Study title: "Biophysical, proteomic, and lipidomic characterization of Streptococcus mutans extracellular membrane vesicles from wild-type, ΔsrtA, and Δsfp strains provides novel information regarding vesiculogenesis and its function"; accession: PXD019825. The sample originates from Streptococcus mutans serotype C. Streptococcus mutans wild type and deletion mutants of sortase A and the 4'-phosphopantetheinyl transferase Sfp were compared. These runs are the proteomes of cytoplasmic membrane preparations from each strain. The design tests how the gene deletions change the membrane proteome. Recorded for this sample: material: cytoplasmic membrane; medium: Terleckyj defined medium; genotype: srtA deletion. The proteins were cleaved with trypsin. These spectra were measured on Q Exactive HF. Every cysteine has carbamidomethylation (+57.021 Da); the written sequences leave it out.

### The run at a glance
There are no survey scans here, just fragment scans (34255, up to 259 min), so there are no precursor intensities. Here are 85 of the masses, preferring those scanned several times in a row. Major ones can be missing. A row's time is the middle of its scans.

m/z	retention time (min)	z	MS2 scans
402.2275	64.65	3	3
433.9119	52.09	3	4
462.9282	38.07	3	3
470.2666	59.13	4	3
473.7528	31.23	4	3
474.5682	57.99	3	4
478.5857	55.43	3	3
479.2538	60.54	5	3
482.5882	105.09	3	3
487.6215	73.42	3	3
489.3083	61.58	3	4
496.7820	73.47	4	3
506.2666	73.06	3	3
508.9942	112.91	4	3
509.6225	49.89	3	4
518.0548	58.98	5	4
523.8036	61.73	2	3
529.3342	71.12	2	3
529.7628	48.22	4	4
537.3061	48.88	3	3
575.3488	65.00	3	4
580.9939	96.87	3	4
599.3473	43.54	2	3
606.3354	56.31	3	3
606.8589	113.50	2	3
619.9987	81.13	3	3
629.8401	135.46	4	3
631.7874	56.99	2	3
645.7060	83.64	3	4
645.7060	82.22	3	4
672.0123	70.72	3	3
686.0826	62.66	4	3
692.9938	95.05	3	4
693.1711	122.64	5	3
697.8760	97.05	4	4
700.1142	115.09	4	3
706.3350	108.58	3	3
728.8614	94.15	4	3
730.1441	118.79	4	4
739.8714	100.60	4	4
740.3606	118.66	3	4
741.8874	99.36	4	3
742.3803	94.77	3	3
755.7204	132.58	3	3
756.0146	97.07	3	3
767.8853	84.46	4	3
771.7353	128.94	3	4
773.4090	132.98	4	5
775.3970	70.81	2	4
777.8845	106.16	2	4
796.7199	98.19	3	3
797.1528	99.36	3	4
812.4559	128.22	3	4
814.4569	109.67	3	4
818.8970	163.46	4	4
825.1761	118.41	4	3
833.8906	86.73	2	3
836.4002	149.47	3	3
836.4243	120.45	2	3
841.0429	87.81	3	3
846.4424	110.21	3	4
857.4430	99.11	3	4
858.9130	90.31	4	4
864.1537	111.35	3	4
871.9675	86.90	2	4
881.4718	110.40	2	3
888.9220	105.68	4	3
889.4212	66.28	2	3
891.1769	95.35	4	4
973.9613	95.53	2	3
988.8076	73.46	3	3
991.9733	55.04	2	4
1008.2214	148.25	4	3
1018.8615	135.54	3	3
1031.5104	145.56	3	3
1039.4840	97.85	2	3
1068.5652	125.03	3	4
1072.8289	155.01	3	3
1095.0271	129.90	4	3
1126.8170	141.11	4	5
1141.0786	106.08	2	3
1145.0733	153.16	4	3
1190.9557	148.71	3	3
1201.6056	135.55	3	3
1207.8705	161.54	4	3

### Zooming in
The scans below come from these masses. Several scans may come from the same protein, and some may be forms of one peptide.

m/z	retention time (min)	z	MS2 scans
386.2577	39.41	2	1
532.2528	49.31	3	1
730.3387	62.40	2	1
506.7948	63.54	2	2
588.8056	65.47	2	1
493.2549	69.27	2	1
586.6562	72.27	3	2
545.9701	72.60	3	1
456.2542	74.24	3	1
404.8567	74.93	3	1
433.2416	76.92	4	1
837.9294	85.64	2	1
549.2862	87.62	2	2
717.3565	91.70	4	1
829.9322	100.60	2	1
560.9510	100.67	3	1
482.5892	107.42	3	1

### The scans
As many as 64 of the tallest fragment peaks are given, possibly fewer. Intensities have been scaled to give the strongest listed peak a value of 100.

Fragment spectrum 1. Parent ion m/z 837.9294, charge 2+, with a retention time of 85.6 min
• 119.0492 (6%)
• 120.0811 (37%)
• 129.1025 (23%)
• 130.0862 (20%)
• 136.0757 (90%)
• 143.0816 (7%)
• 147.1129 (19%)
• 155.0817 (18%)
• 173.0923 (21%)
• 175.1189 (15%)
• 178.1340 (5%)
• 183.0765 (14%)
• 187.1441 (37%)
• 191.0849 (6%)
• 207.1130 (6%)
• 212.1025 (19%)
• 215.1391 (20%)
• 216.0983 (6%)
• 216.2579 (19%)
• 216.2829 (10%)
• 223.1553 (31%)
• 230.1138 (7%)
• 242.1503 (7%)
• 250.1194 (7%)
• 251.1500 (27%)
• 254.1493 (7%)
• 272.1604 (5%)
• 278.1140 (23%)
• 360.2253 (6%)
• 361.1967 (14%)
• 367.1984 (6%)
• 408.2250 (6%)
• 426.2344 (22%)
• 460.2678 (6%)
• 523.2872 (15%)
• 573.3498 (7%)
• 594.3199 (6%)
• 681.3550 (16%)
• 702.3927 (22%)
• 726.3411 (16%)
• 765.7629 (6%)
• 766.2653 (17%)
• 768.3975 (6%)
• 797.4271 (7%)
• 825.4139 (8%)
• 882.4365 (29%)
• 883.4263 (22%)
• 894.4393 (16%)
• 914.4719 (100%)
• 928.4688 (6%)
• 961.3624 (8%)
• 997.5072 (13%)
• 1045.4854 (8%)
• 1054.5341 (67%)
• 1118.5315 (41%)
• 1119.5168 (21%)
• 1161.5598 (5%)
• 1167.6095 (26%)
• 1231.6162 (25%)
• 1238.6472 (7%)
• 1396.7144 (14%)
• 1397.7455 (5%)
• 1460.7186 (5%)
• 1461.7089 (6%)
Matches:
  TLGTALGM[Oxidation]PDEIVWR [0.99]
Source protein: GMP synthase [glutamine-hydrolyzing] (guaA, Q8DU81)
Peak assignments:
mz,ion
175.12,y1
361.20,y2
460.27,y3
573.35,y4
702.39,y5
914.47,y7
1118.53,y9
1231.62,y10
1460.72,y13
215.14,b2
272.16,b3
997.51,y8-64
1054.53,y9-64
1167.61,y10-64
1238.65,y11-64
1396.71,y13-64
254.15,b3-18
426.23,b5-18
187.14,a2
212.10,int GTA-18
230.11,int GTA
242.15,int ALG

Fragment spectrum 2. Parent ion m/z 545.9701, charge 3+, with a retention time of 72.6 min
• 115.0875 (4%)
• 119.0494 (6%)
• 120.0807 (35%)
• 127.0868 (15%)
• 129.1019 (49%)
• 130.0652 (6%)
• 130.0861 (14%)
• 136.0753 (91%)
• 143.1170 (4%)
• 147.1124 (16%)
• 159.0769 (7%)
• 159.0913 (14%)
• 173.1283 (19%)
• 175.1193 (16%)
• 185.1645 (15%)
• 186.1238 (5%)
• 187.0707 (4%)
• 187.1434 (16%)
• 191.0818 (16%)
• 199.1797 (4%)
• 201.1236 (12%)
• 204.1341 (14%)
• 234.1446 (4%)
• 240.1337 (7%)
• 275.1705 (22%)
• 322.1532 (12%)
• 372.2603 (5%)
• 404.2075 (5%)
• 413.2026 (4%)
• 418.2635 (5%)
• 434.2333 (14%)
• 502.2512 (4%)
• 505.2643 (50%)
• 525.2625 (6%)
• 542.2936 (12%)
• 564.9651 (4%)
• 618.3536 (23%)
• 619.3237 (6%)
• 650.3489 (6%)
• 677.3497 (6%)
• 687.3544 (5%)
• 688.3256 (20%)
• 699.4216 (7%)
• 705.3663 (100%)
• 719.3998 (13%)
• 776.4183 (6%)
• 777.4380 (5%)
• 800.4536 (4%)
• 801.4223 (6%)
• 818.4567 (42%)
Matches:
  KEIGNYLISLTEAGK [0.99]
Source protein: Glutamine amidotransferase domain-containing protein (SMU_1228c, Q8DTU5)
Peak assignments:
mz,ion
147.11,y1
204.13,y2
275.17,y3
404.21,y4
505.26,y5
618.35,y6
542.29,b5
705.37,b6
818.46,b7
129.10,y1-18
130.09,y1-17
186.12,y2-18
800.45,y8-18
240.13,b2-18
525.26,b5-17
687.35,b6-18
688.33,b6-17
801.42,b7-17
173.13,int IS-28
201.12,int IS
136.08,Imm-Y

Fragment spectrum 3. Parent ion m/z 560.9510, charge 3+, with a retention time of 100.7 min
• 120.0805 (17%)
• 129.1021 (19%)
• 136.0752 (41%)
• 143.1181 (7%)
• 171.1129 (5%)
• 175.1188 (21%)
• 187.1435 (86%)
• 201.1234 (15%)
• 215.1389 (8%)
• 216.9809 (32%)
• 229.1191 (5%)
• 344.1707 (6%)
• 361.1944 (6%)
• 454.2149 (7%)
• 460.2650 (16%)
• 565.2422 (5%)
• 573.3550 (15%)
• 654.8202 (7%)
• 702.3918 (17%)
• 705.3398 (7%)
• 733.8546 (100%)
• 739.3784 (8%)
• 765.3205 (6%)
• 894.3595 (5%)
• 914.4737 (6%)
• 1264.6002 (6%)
Relative to scan 1, the neutral mass is about 5.99 Da heavier. Recurring here: scan 1's b2, y1, y2, y3, y4 and y5.
Matches:
  TLGTALGMPDEIVWR + a sodium ion in place of a proton (+21.982 Da) (site open) [0.90]
Source protein: GMP synthase [glutamine-hydrolyzing] (guaA, Q8DU81)
Peak assignments:
mz,ion
175.12,y1
361.19,y2
460.27,y3
573.36,y4
702.39,y5
654.82,y11^2
705.34,y12^2
733.85,y13^2
215.14,b2
344.17,y2-17
187.14,a2
143.12,int LG-28
171.11,int LG

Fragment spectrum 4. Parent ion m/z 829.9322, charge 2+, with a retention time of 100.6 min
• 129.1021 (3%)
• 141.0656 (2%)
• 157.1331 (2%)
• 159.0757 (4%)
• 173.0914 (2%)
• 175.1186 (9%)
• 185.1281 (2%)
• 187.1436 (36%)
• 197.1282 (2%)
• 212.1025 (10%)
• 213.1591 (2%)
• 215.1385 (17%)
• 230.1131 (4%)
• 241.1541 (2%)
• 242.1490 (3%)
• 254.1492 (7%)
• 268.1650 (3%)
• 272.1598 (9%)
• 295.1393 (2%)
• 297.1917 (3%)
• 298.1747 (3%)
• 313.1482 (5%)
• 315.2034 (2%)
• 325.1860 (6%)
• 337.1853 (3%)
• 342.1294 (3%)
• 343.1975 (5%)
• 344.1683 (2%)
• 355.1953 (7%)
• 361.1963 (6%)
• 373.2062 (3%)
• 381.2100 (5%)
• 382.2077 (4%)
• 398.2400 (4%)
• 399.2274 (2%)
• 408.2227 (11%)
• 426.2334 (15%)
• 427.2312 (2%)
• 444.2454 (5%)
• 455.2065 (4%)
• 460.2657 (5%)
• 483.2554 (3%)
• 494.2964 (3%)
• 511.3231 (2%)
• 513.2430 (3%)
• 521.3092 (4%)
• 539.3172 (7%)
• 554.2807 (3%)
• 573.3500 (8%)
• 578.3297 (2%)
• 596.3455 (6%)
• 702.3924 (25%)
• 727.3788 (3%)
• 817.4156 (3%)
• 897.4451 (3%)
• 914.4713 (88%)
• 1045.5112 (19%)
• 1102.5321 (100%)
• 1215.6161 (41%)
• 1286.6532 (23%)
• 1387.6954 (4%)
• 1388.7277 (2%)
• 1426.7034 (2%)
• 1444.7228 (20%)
Against scan 1, this peptide measures about 15.99 Da lighter. Recurring here: that scan's b2, b3, y1, y2, y3, y4, y5 and y7. Shifted by that mass: scan 1's y9 to 1102.53, y10 to 1215.62, y13 to 1444.72.
Matches:
  TLGTALGMPDEIVWR [0.99]
Source protein: GMP synthase [glutamine-hydrolyzing] (guaA, Q8DU81)
Peak assignments:
mz,ion
175.12,y1
361.20,y2
460.27,y3
573.35,y4
702.39,y5
817.42,y6
914.47,y7
1045.51,y8
1102.53,y9
1215.62,y10
1286.65,y11
1387.70,y12
1444.72,y13
215.14,b2
272.16,b3
373.21,b4
444.25,b5
344.17,y2-17
897.45,y7-17
1426.70,y13-18
197.13,b2-18
254.15,b3-18
355.20,b4-18
426.23,b5-18
539.32,b6-18
727.38,b8-18
187.14,a2
141.07,int GT-18
157.13,int AL-28
159.08,int GT
173.09,int TA
185.13,int AL
212.10,int GTA-18
213.16,int IV
230.11,int GTA
242.15,int ALG
342.13,int PDE
343.20,int LGTA
554.28,int PDEIV

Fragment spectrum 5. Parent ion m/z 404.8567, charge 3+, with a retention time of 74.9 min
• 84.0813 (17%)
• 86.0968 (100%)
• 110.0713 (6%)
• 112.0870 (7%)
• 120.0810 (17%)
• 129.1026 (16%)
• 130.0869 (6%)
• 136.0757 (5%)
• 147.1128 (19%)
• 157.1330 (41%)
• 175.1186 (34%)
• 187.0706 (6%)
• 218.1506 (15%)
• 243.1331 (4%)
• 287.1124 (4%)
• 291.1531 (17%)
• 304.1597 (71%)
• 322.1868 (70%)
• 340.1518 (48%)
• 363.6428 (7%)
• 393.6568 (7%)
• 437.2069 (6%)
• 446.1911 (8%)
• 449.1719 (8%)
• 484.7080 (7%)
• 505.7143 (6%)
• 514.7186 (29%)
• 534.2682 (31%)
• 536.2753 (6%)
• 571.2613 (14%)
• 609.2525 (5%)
Matches:
  ALLEVDPDFR, carrying a calcium ion in place of two protons (+37.947 Da) at an undetermined site [0.90]
Source protein: Small ribosomal subunit protein uS9 (rpsI, Q8DW97)
Peak assignments:
mz,ion
175.12,y1
322.19,y2
437.21,y3
534.27,y4
393.66,y6^2
514.72,y8^2
571.26,y9^2
449.17,y7-18^2
505.71,y8-18^2
157.13,a2
243.13,int LE
86.10,Imm-L/I
112.09,Imm-R-17
120.08,Imm-F

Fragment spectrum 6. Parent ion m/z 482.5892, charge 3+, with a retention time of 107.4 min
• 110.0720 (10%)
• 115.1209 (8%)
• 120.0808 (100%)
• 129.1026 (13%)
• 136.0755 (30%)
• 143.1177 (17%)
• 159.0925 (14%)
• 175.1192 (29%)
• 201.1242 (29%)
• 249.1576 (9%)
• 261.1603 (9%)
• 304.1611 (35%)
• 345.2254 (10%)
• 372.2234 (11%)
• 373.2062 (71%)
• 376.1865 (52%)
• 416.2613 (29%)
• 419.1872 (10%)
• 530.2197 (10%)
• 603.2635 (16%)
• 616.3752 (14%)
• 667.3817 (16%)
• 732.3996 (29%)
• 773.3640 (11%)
Matches:
  FLDLLAGIDDPEK [0.90]
Source protein: GMP synthase [glutamine-hydrolyzing] (guaA, Q8DU81)
Peak assignments:
mz,ion
373.21,y3
603.26,y5
773.36,y7
261.16,b2
376.19,b3
129.10,y1-18
120.08,Imm-F

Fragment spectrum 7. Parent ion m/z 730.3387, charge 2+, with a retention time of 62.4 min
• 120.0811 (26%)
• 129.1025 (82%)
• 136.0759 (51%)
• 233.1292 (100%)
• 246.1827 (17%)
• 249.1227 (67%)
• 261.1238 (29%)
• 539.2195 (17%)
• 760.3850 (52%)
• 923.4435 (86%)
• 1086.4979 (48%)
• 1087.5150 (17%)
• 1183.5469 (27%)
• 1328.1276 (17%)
Matches:
  EFPYYDAQAEVK [0.90]
Source protein: Glutamine amidotransferase domain-containing protein (SMU_1228c, Q8DTU5)
Peak assignments:
mz,ion
246.18,y2
760.39,y7
923.44,y8
1086.50,y9
1183.55,y10
129.10,y1-18
249.12,a2
233.13,int PY-28
261.12,int PY
120.08,Imm-F
136.08,Imm-Y

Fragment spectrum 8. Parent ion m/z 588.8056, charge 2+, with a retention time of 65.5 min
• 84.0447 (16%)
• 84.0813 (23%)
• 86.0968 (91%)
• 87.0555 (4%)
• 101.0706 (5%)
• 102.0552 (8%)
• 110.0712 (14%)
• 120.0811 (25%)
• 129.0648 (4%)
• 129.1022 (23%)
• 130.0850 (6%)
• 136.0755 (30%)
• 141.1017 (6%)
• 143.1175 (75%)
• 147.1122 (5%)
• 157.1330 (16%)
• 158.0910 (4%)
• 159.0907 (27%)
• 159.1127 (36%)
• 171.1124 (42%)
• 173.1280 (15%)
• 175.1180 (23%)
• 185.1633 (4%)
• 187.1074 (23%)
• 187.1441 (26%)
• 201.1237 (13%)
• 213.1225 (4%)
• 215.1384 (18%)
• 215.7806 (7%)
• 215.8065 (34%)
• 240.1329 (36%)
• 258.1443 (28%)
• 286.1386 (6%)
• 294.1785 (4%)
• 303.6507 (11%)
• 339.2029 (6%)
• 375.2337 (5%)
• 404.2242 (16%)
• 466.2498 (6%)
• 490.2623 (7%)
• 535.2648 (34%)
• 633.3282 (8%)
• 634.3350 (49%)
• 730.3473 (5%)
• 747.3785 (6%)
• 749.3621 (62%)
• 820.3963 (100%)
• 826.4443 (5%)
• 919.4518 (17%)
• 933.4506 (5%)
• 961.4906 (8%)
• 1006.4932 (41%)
Matches:
  GISVADVMTAGR [0.99]
Source protein: 6-phospho-beta-glucosidase (IGS65_000735, A0AAX1K2V6)
Peak assignments:
mz,ion
175.12,y1
404.22,y4
535.26,y5
634.34,y6
749.36,y7
820.40,y8
1006.49,y10
171.11,b2
258.14,b3
158.09,y1-17
240.13,b3-18
339.20,b4-18
143.12,a2
101.07,int AG-28
129.06,int AG
159.11,int SV-28
173.13,int IS-28
187.11,int SV
201.12,int IS
286.14,int VAD
86.10,Imm-L/I

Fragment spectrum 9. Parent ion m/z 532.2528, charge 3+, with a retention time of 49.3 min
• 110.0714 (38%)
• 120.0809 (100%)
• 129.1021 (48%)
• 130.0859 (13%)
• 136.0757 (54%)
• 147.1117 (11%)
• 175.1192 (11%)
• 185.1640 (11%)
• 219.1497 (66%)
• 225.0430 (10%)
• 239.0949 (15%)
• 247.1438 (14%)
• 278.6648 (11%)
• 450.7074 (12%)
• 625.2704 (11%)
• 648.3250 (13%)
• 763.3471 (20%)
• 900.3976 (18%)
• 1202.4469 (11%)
Matches:
  VFVDYAHN[Deamidated]GDSLEK [0.90]
Source protein: UDP-N-acetylmuramoyl-L-alanyl-D-glutamate--L-lysine ligase (murE, Q8DST2)
Peak assignments:
mz,ion
147.11,y1
648.33,y6
763.35,y7
900.40,y8
450.71,y8^2
625.27,y11^2
247.14,b2
129.10,y1-18
130.09,y1-17
219.15,a2
110.07,Imm-H
120.08,Imm-F
136.08,Imm-Y

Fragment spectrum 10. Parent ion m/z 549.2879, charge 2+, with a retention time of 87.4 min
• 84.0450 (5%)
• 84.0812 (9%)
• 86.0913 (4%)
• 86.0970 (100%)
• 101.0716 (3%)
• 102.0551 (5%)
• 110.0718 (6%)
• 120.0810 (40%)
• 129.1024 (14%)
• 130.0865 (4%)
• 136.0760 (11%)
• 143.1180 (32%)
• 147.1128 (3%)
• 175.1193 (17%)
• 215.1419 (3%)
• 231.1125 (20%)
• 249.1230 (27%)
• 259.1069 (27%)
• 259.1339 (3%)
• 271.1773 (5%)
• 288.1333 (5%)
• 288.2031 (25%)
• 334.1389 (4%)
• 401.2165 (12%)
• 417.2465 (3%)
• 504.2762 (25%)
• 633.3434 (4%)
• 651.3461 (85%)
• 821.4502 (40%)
Matches:
  EFGIFSELR [0.90]
Source protein: GMP synthase [glutamine-hydrolyzing] (guaA, Q8DU81)
Peak assignments:
mz,ion
175.12,y1
288.20,y2
417.25,y3
504.28,y4
651.35,y5
821.45,y7
334.14,b3
271.18,y2-17
633.34,y5-18
259.11,b2-18
102.06,a1
249.12,a2
84.05,Imm-E-18
86.10,Imm-L/I
120.08,Imm-F

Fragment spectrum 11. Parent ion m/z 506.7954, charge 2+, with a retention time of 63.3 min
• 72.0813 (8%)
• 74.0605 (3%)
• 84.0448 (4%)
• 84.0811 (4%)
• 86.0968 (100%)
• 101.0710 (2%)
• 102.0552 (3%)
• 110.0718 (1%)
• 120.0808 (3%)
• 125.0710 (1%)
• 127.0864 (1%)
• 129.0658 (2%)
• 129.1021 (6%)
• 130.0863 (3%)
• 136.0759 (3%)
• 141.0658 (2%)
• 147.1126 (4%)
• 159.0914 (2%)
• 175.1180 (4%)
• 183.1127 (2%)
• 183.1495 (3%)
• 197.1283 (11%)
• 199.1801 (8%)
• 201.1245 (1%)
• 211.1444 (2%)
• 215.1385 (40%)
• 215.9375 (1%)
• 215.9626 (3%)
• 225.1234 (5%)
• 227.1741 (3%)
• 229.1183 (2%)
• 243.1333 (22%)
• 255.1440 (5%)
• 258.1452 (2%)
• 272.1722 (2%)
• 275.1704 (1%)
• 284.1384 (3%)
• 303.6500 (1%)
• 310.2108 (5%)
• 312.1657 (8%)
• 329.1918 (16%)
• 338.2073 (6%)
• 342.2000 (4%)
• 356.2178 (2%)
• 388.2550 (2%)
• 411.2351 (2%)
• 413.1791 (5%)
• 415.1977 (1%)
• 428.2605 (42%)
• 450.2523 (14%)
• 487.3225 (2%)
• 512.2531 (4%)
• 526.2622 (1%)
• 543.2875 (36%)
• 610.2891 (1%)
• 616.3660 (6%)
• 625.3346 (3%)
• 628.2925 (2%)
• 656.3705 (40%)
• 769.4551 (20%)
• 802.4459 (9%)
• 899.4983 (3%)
Matches:
  IPWEVLQK [0.99]
Source protein: GMP synthase [glutamine-hydrolyzing] (guaA, Q8DU81)
Peak assignments:
mz,ion
147.11,y1
275.17,y2
388.26,y3
487.32,y4
616.37,y5
802.45,y6
899.50,y7
450.25,y7^2
211.14,b2
526.26,b4
625.33,b5
129.10,y1-18
130.09,y1-17
258.15,y2-17
183.15,a2
342.20,int EVL
413.18,int PWE
415.20,int WEV
512.25,int PWEV
72.08,Imm-V
84.04,Imm-E-18
84.08,Imm-K-17
86.10,Imm-L/I
101.07,Imm-Q
102.06,Imm-E
159.09,Imm-W
Another precursor seems to contribute: ELILDVGPR, charge 2, m/z 506.30; its peaks: y1 175.12, b2 243.13, y2 272.17, y3 329.19, b3 356.22, y4 428.26, y5 543.29, y6 656.37, y7 769.46

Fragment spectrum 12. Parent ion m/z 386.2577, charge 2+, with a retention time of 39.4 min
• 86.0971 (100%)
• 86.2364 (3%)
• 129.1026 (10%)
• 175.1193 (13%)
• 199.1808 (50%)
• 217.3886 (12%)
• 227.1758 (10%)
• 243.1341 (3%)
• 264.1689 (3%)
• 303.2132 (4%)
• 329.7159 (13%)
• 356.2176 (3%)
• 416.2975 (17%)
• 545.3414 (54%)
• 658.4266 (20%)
Matches:
  LIQKAAK [0.90]
Source protein: Glutamine amidotransferase domain-containing protein (SMU_1228c, Q8DTU5)
Peak assignments:
mz,ion
545.34,y5
658.43,y6
329.72,y6^2
227.18,b2
129.10,y1-18
199.18,a2
86.10,Imm-L/I

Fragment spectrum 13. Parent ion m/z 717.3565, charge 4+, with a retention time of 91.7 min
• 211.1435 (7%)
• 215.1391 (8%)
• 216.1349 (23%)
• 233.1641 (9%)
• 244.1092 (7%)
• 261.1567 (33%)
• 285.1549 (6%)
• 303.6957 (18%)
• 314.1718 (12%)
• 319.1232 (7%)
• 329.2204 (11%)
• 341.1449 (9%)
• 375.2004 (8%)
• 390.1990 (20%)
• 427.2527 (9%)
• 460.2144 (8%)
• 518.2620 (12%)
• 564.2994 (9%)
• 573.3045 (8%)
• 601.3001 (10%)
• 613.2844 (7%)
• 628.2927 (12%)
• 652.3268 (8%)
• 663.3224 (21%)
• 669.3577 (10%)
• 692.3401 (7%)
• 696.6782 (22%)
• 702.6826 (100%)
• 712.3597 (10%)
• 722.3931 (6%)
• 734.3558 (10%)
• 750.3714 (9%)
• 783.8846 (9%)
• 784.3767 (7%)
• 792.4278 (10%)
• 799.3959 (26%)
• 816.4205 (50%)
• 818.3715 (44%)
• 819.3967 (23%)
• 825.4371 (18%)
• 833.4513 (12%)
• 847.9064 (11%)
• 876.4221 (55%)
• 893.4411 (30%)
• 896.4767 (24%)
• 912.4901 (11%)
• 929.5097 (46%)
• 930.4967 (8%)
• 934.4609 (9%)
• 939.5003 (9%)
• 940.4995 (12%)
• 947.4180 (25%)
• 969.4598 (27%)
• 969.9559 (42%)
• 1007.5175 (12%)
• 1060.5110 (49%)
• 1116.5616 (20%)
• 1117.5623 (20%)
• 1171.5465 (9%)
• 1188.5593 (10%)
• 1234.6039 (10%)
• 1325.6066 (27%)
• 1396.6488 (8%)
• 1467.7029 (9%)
Matches:
  SKLPENFLWGGAVAAHQLEGGWQEGGK [0.90]
Source protein: 6-phospho-beta-glucosidase (IGS65_000735, A0AAX1K2V6)
Peak assignments:
mz,ion
261.16,y3
390.20,y4
518.26,y5
818.37,y8
947.42,y9
1060.51,y10
1188.56,y11
1325.61,y12
663.32,y12^2
1396.65,y13
1467.70,y14
734.36,y14^2
783.88,y15^2
819.40,y16^2
847.91,y17^2
876.42,y18^2
969.46,y19^2
216.13,b2
329.22,b3
669.36,b6
816.42,b7
929.51,b8
1171.55,y11-17
652.33,b6-17
799.40,b7-17
912.49,b8-17
211.14,int LP
244.11,int WG
285.15,int GGAV
341.14,int PEN
375.20,int NFL
601.30,int PENFL
969.96,y19^2 iso1

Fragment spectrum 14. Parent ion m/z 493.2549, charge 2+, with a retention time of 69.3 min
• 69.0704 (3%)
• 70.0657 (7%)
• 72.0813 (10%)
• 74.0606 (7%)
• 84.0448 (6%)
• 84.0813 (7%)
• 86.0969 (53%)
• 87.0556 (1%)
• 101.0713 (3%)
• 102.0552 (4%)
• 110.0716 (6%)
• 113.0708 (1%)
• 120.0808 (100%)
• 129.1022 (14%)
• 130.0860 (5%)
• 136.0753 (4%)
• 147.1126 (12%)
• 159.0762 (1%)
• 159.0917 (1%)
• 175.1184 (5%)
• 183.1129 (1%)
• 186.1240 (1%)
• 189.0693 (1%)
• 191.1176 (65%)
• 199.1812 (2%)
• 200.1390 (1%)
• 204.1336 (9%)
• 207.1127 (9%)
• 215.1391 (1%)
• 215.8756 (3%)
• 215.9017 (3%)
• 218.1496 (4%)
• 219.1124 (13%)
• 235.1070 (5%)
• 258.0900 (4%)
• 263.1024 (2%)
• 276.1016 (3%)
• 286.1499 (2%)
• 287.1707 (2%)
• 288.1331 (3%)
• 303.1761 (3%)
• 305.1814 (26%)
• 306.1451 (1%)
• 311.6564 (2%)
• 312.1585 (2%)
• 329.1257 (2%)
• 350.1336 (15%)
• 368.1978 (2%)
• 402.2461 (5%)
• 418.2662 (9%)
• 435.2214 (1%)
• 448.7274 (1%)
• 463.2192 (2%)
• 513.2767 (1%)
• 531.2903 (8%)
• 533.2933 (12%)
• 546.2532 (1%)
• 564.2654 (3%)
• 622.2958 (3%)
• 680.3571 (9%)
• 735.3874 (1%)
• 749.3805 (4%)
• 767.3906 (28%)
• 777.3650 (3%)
Matches:
  AFSFDLTGK [0.99]
Source protein: UDP-N-acetylmuramoyl-L-alanyl-D-glutamate--L-lysine ligase (murE, Q8DST2)
Peak assignments:
mz,ion
147.11,y1
204.13,y2
305.18,y3
418.27,y4
533.29,y5
680.36,y6
767.39,y7
219.11,b2
306.15,b3
129.10,y1-18
130.09,y1-17
186.12,y2-18
287.17,y3-18
749.38,y7-18
448.73,y8-18^2
288.13,b3-18
191.12,a2
159.08,int TG
207.11,int FS-28
215.14,int LT
235.11,int FS
263.10,int FD
350.13,int SFD
463.22,int SFDL
74.06,Imm-T
84.08,Imm-K-17
86.10,Imm-L/I
120.08,Imm-F

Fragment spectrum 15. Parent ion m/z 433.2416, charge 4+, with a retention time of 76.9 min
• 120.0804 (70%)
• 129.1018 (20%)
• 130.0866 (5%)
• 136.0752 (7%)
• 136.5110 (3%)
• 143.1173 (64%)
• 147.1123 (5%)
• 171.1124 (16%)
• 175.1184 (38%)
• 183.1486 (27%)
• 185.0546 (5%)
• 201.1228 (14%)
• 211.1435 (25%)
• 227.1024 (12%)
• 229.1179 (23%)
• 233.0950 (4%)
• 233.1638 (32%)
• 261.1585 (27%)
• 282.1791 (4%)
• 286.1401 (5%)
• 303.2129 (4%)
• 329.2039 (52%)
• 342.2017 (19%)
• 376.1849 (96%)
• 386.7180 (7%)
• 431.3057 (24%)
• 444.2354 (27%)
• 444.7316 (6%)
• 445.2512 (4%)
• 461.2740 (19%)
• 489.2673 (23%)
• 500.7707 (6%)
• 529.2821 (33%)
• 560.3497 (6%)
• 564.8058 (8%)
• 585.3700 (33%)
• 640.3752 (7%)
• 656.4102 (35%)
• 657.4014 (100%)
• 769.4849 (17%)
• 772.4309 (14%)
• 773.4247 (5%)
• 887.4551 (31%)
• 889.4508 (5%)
Compared with scan 6, the neutral mass is about 284.19 Da heavier. The peaks in common include scan 6's b2 and b3. Moved by the same mass: that scan's y3 to 657.40 (y5 here), y5 to 887.46 (y7 here).
Matches:
  FLDLLAGIDDPEKKR [0.99]
Source protein: GMP synthase [glutamine-hydrolyzing] (guaA, Q8DU81)
Peak assignments:
mz,ion
175.12,y1
303.21,y2
431.31,y3
560.35,y4
657.40,y5
329.20,y5^2
772.43,y6
386.72,y6^2
887.46,y7
444.24,y7^2
500.77,y8^2
529.28,y9^2
564.81,y10^2
261.16,b2
376.18,b3
489.27,b4
640.38,y5-17
233.16,a2
461.27,a4
143.12,int GI-28
171.11,int GI
201.12,int LD-28
227.10,int PE
229.12,int LD
286.14,int GID
342.20,int LDL
120.08,Imm-F

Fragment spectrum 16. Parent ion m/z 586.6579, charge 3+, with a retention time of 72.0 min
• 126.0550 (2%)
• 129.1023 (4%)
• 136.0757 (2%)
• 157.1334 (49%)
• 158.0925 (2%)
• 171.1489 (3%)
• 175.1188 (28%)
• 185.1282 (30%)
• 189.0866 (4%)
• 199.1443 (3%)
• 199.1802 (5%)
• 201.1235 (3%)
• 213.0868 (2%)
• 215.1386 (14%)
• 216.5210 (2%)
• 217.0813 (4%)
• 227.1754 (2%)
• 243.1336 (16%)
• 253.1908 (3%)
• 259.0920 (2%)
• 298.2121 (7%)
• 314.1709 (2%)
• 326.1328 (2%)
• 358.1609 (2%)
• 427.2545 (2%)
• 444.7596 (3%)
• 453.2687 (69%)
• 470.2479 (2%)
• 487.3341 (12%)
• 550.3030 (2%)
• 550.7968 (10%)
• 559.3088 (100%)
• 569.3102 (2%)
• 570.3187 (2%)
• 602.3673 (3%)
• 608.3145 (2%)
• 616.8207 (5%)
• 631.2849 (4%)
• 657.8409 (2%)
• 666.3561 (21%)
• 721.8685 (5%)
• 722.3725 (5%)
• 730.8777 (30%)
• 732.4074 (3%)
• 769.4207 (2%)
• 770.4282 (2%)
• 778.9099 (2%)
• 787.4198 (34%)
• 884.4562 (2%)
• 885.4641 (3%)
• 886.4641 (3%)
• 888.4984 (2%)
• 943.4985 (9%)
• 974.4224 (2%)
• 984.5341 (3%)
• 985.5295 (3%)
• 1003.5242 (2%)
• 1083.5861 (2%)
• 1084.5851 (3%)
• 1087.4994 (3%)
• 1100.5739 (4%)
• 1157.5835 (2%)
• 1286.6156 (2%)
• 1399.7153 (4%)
Compared with scan 5, the neutral mass is about 545.40 Da heavier. Recurring here: scan 5's y1. Shifted by that mass, divided by the ion's charge: scan 5's y6^2 to 666.36 (y11^2 here), y8^2 to 787.42 (y13^2 here).
Matches:
  ALLEVDPDFRDALKR [0.99]
Source protein: Small ribosomal subunit protein uS9 (rpsI, Q8DW97)
Peak assignments:
mz,ion
175.12,y1
487.33,y4
602.37,y5
453.27,y7^2
559.31,y9^2
616.82,y10^2
666.36,y11^2
730.88,y12^2
787.42,y13^2
185.13,b2
298.21,b3
427.25,b4
158.09,y1-17
888.50,y7-17
444.76,y7-17^2
1003.52,y8-17
1100.57,y9-17
550.30,y9-18^2
550.80,y9-17^2
608.31,y10-17^2
657.84,y11-17^2
721.87,y12-18^2
778.91,y13-17^2
157.13,a2
199.18,int LL-28
213.09,int DP
215.14,int LE-28
227.18,int LL
243.13,int LE
631.28,int PDFRD
722.37,y12-18^2 iso1

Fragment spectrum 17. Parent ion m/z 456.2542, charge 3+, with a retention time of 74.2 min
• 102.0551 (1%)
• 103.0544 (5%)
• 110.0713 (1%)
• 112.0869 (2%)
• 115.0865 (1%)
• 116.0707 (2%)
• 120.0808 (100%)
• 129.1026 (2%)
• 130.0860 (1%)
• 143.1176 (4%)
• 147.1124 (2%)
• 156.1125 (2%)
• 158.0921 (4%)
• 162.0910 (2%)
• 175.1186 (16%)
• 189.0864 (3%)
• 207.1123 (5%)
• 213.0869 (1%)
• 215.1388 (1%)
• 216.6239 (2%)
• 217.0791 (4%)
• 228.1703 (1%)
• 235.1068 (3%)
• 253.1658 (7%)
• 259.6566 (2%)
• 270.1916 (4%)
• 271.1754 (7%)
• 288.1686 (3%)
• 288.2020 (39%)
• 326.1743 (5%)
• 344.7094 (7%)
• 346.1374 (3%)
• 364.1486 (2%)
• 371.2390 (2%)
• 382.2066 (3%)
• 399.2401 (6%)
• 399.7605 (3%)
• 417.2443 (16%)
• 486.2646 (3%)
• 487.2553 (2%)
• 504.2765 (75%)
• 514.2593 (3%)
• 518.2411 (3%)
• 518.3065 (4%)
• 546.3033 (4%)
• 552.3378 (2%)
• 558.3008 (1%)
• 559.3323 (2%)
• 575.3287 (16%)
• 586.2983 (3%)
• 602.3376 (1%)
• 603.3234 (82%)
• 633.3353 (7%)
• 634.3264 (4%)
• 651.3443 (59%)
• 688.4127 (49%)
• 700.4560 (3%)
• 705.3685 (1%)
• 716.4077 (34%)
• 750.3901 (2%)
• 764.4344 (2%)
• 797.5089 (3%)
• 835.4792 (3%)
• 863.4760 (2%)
Relative to scan 10, the neutral mass is about 269.18 Da heavier. The peaks in common include scan 10's y1, y2, y3, y4 and y5. Shifted by that mass: that scan's b3 to 603.32 (b5 here).
Matches:
  IREFGIFSELR [0.99]
Source protein: GMP synthase [glutamine-hydrolyzing] (guaA, Q8DU81)
Peak assignments:
mz,ion
175.12,y1
288.20,y2
417.24,y3
504.28,y4
651.34,y5
326.17,y5^2
764.43,y6
270.19,b2
546.30,b4
603.32,b5
716.41,b6
863.48,b7
158.09,y1-17
271.18,y2-17
486.26,y4-18
487.26,y4-17
633.34,y5-18
253.17,b2-17
382.21,b3-17
586.30,b5-17
371.24,a3
518.31,a4
575.33,a5
688.41,a6
835.48,a7
189.09,int SE-28
207.11,int FS-28
217.08,int SE
235.11,int FS
346.14,int FSE-18
364.15,int FSE
102.06,Imm-E
112.09,Imm-R-17
120.08,Imm-F

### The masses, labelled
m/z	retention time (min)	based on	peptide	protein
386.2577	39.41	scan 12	LIQKAAK	Glutamine amidotransferase domain-containing protein (Q8DTU5)
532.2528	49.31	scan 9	VFVDYAHN[Deamidated]GDSLEK	murE
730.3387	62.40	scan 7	EFPYYDAQAEVK	Glutamine amidotransferase domain-containing protein (Q8DTU5)
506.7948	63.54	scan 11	IPWEVLQK	guaA
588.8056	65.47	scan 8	GISVADVMTAGR	6-phospho-beta-glucosidase (A0AAX1K2V6)
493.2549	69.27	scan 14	AFSFDLTGK	murE
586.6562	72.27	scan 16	ALLEVDPDFRDALKR	rpsI
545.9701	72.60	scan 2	KEIGNYLISLTEAGK	Glutamine amidotransferase domain-containing protein (Q8DTU5)
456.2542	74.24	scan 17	IREFGIFSELR	guaA
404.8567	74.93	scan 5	ALLEVDPDFR + a calcium ion in place of two protons (+37.947 Da) (site open)	rpsI
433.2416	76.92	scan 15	FLDLLAGIDDPEKKR	guaA
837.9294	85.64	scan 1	TLGTALGM[Oxidation]PDEIVWR	guaA
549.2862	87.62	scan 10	EFGIFSELR	guaA
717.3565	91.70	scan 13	SKLPENFLWGGAVAAHQLEGGWQEGGK	6-phospho-beta-glucosidase (A0AAX1K2V6)
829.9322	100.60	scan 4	TLGTALGMPDEIVWR	guaA
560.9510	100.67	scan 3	TLGTALGMPDEIVWR plus a sodium ion in place of a proton (+21.982 Da), site not determined	guaA
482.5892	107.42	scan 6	FLDLLAGIDDPEK	guaA

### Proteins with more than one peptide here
- Scans 1, 3, 4, 6, 10, 11, 15 and 17: 6 peptides of GMP synthase [glutamine-hydrolyzing] (guaA, Q8DU81). These scans cover residues 27-37, 289-303, 378-392 and 480-487 of its 517 residues.
- Scans 2, 7 and 12: 3 peptides of Glutamine amidotransferase domain-containing protein (SMU_1228c, Q8DTU5). These scans cover residues 64-82 and 111-125 of its 236 residues.
- Scans 5 and 16: 2 peptides of Small ribosomal subunit protein uS9 (rpsI, Q8DW97). These scans cover residues 86-100 of its 130 residues.
- Scans 8 and 13: 2 peptides of 6-phospho-beta-glucosidase (IGS65_000735, A0AAX1K2V6). These scans cover residues 2-40 of its 477 residues.
- Scans 9 and 14: 2 peptides of UDP-N-acetylmuramoyl-L-alanyl-D-glutamate--L-lysine ligase (murE, Q8DST2). These scans cover residues 278-286 and 345-358 of its 483 residues.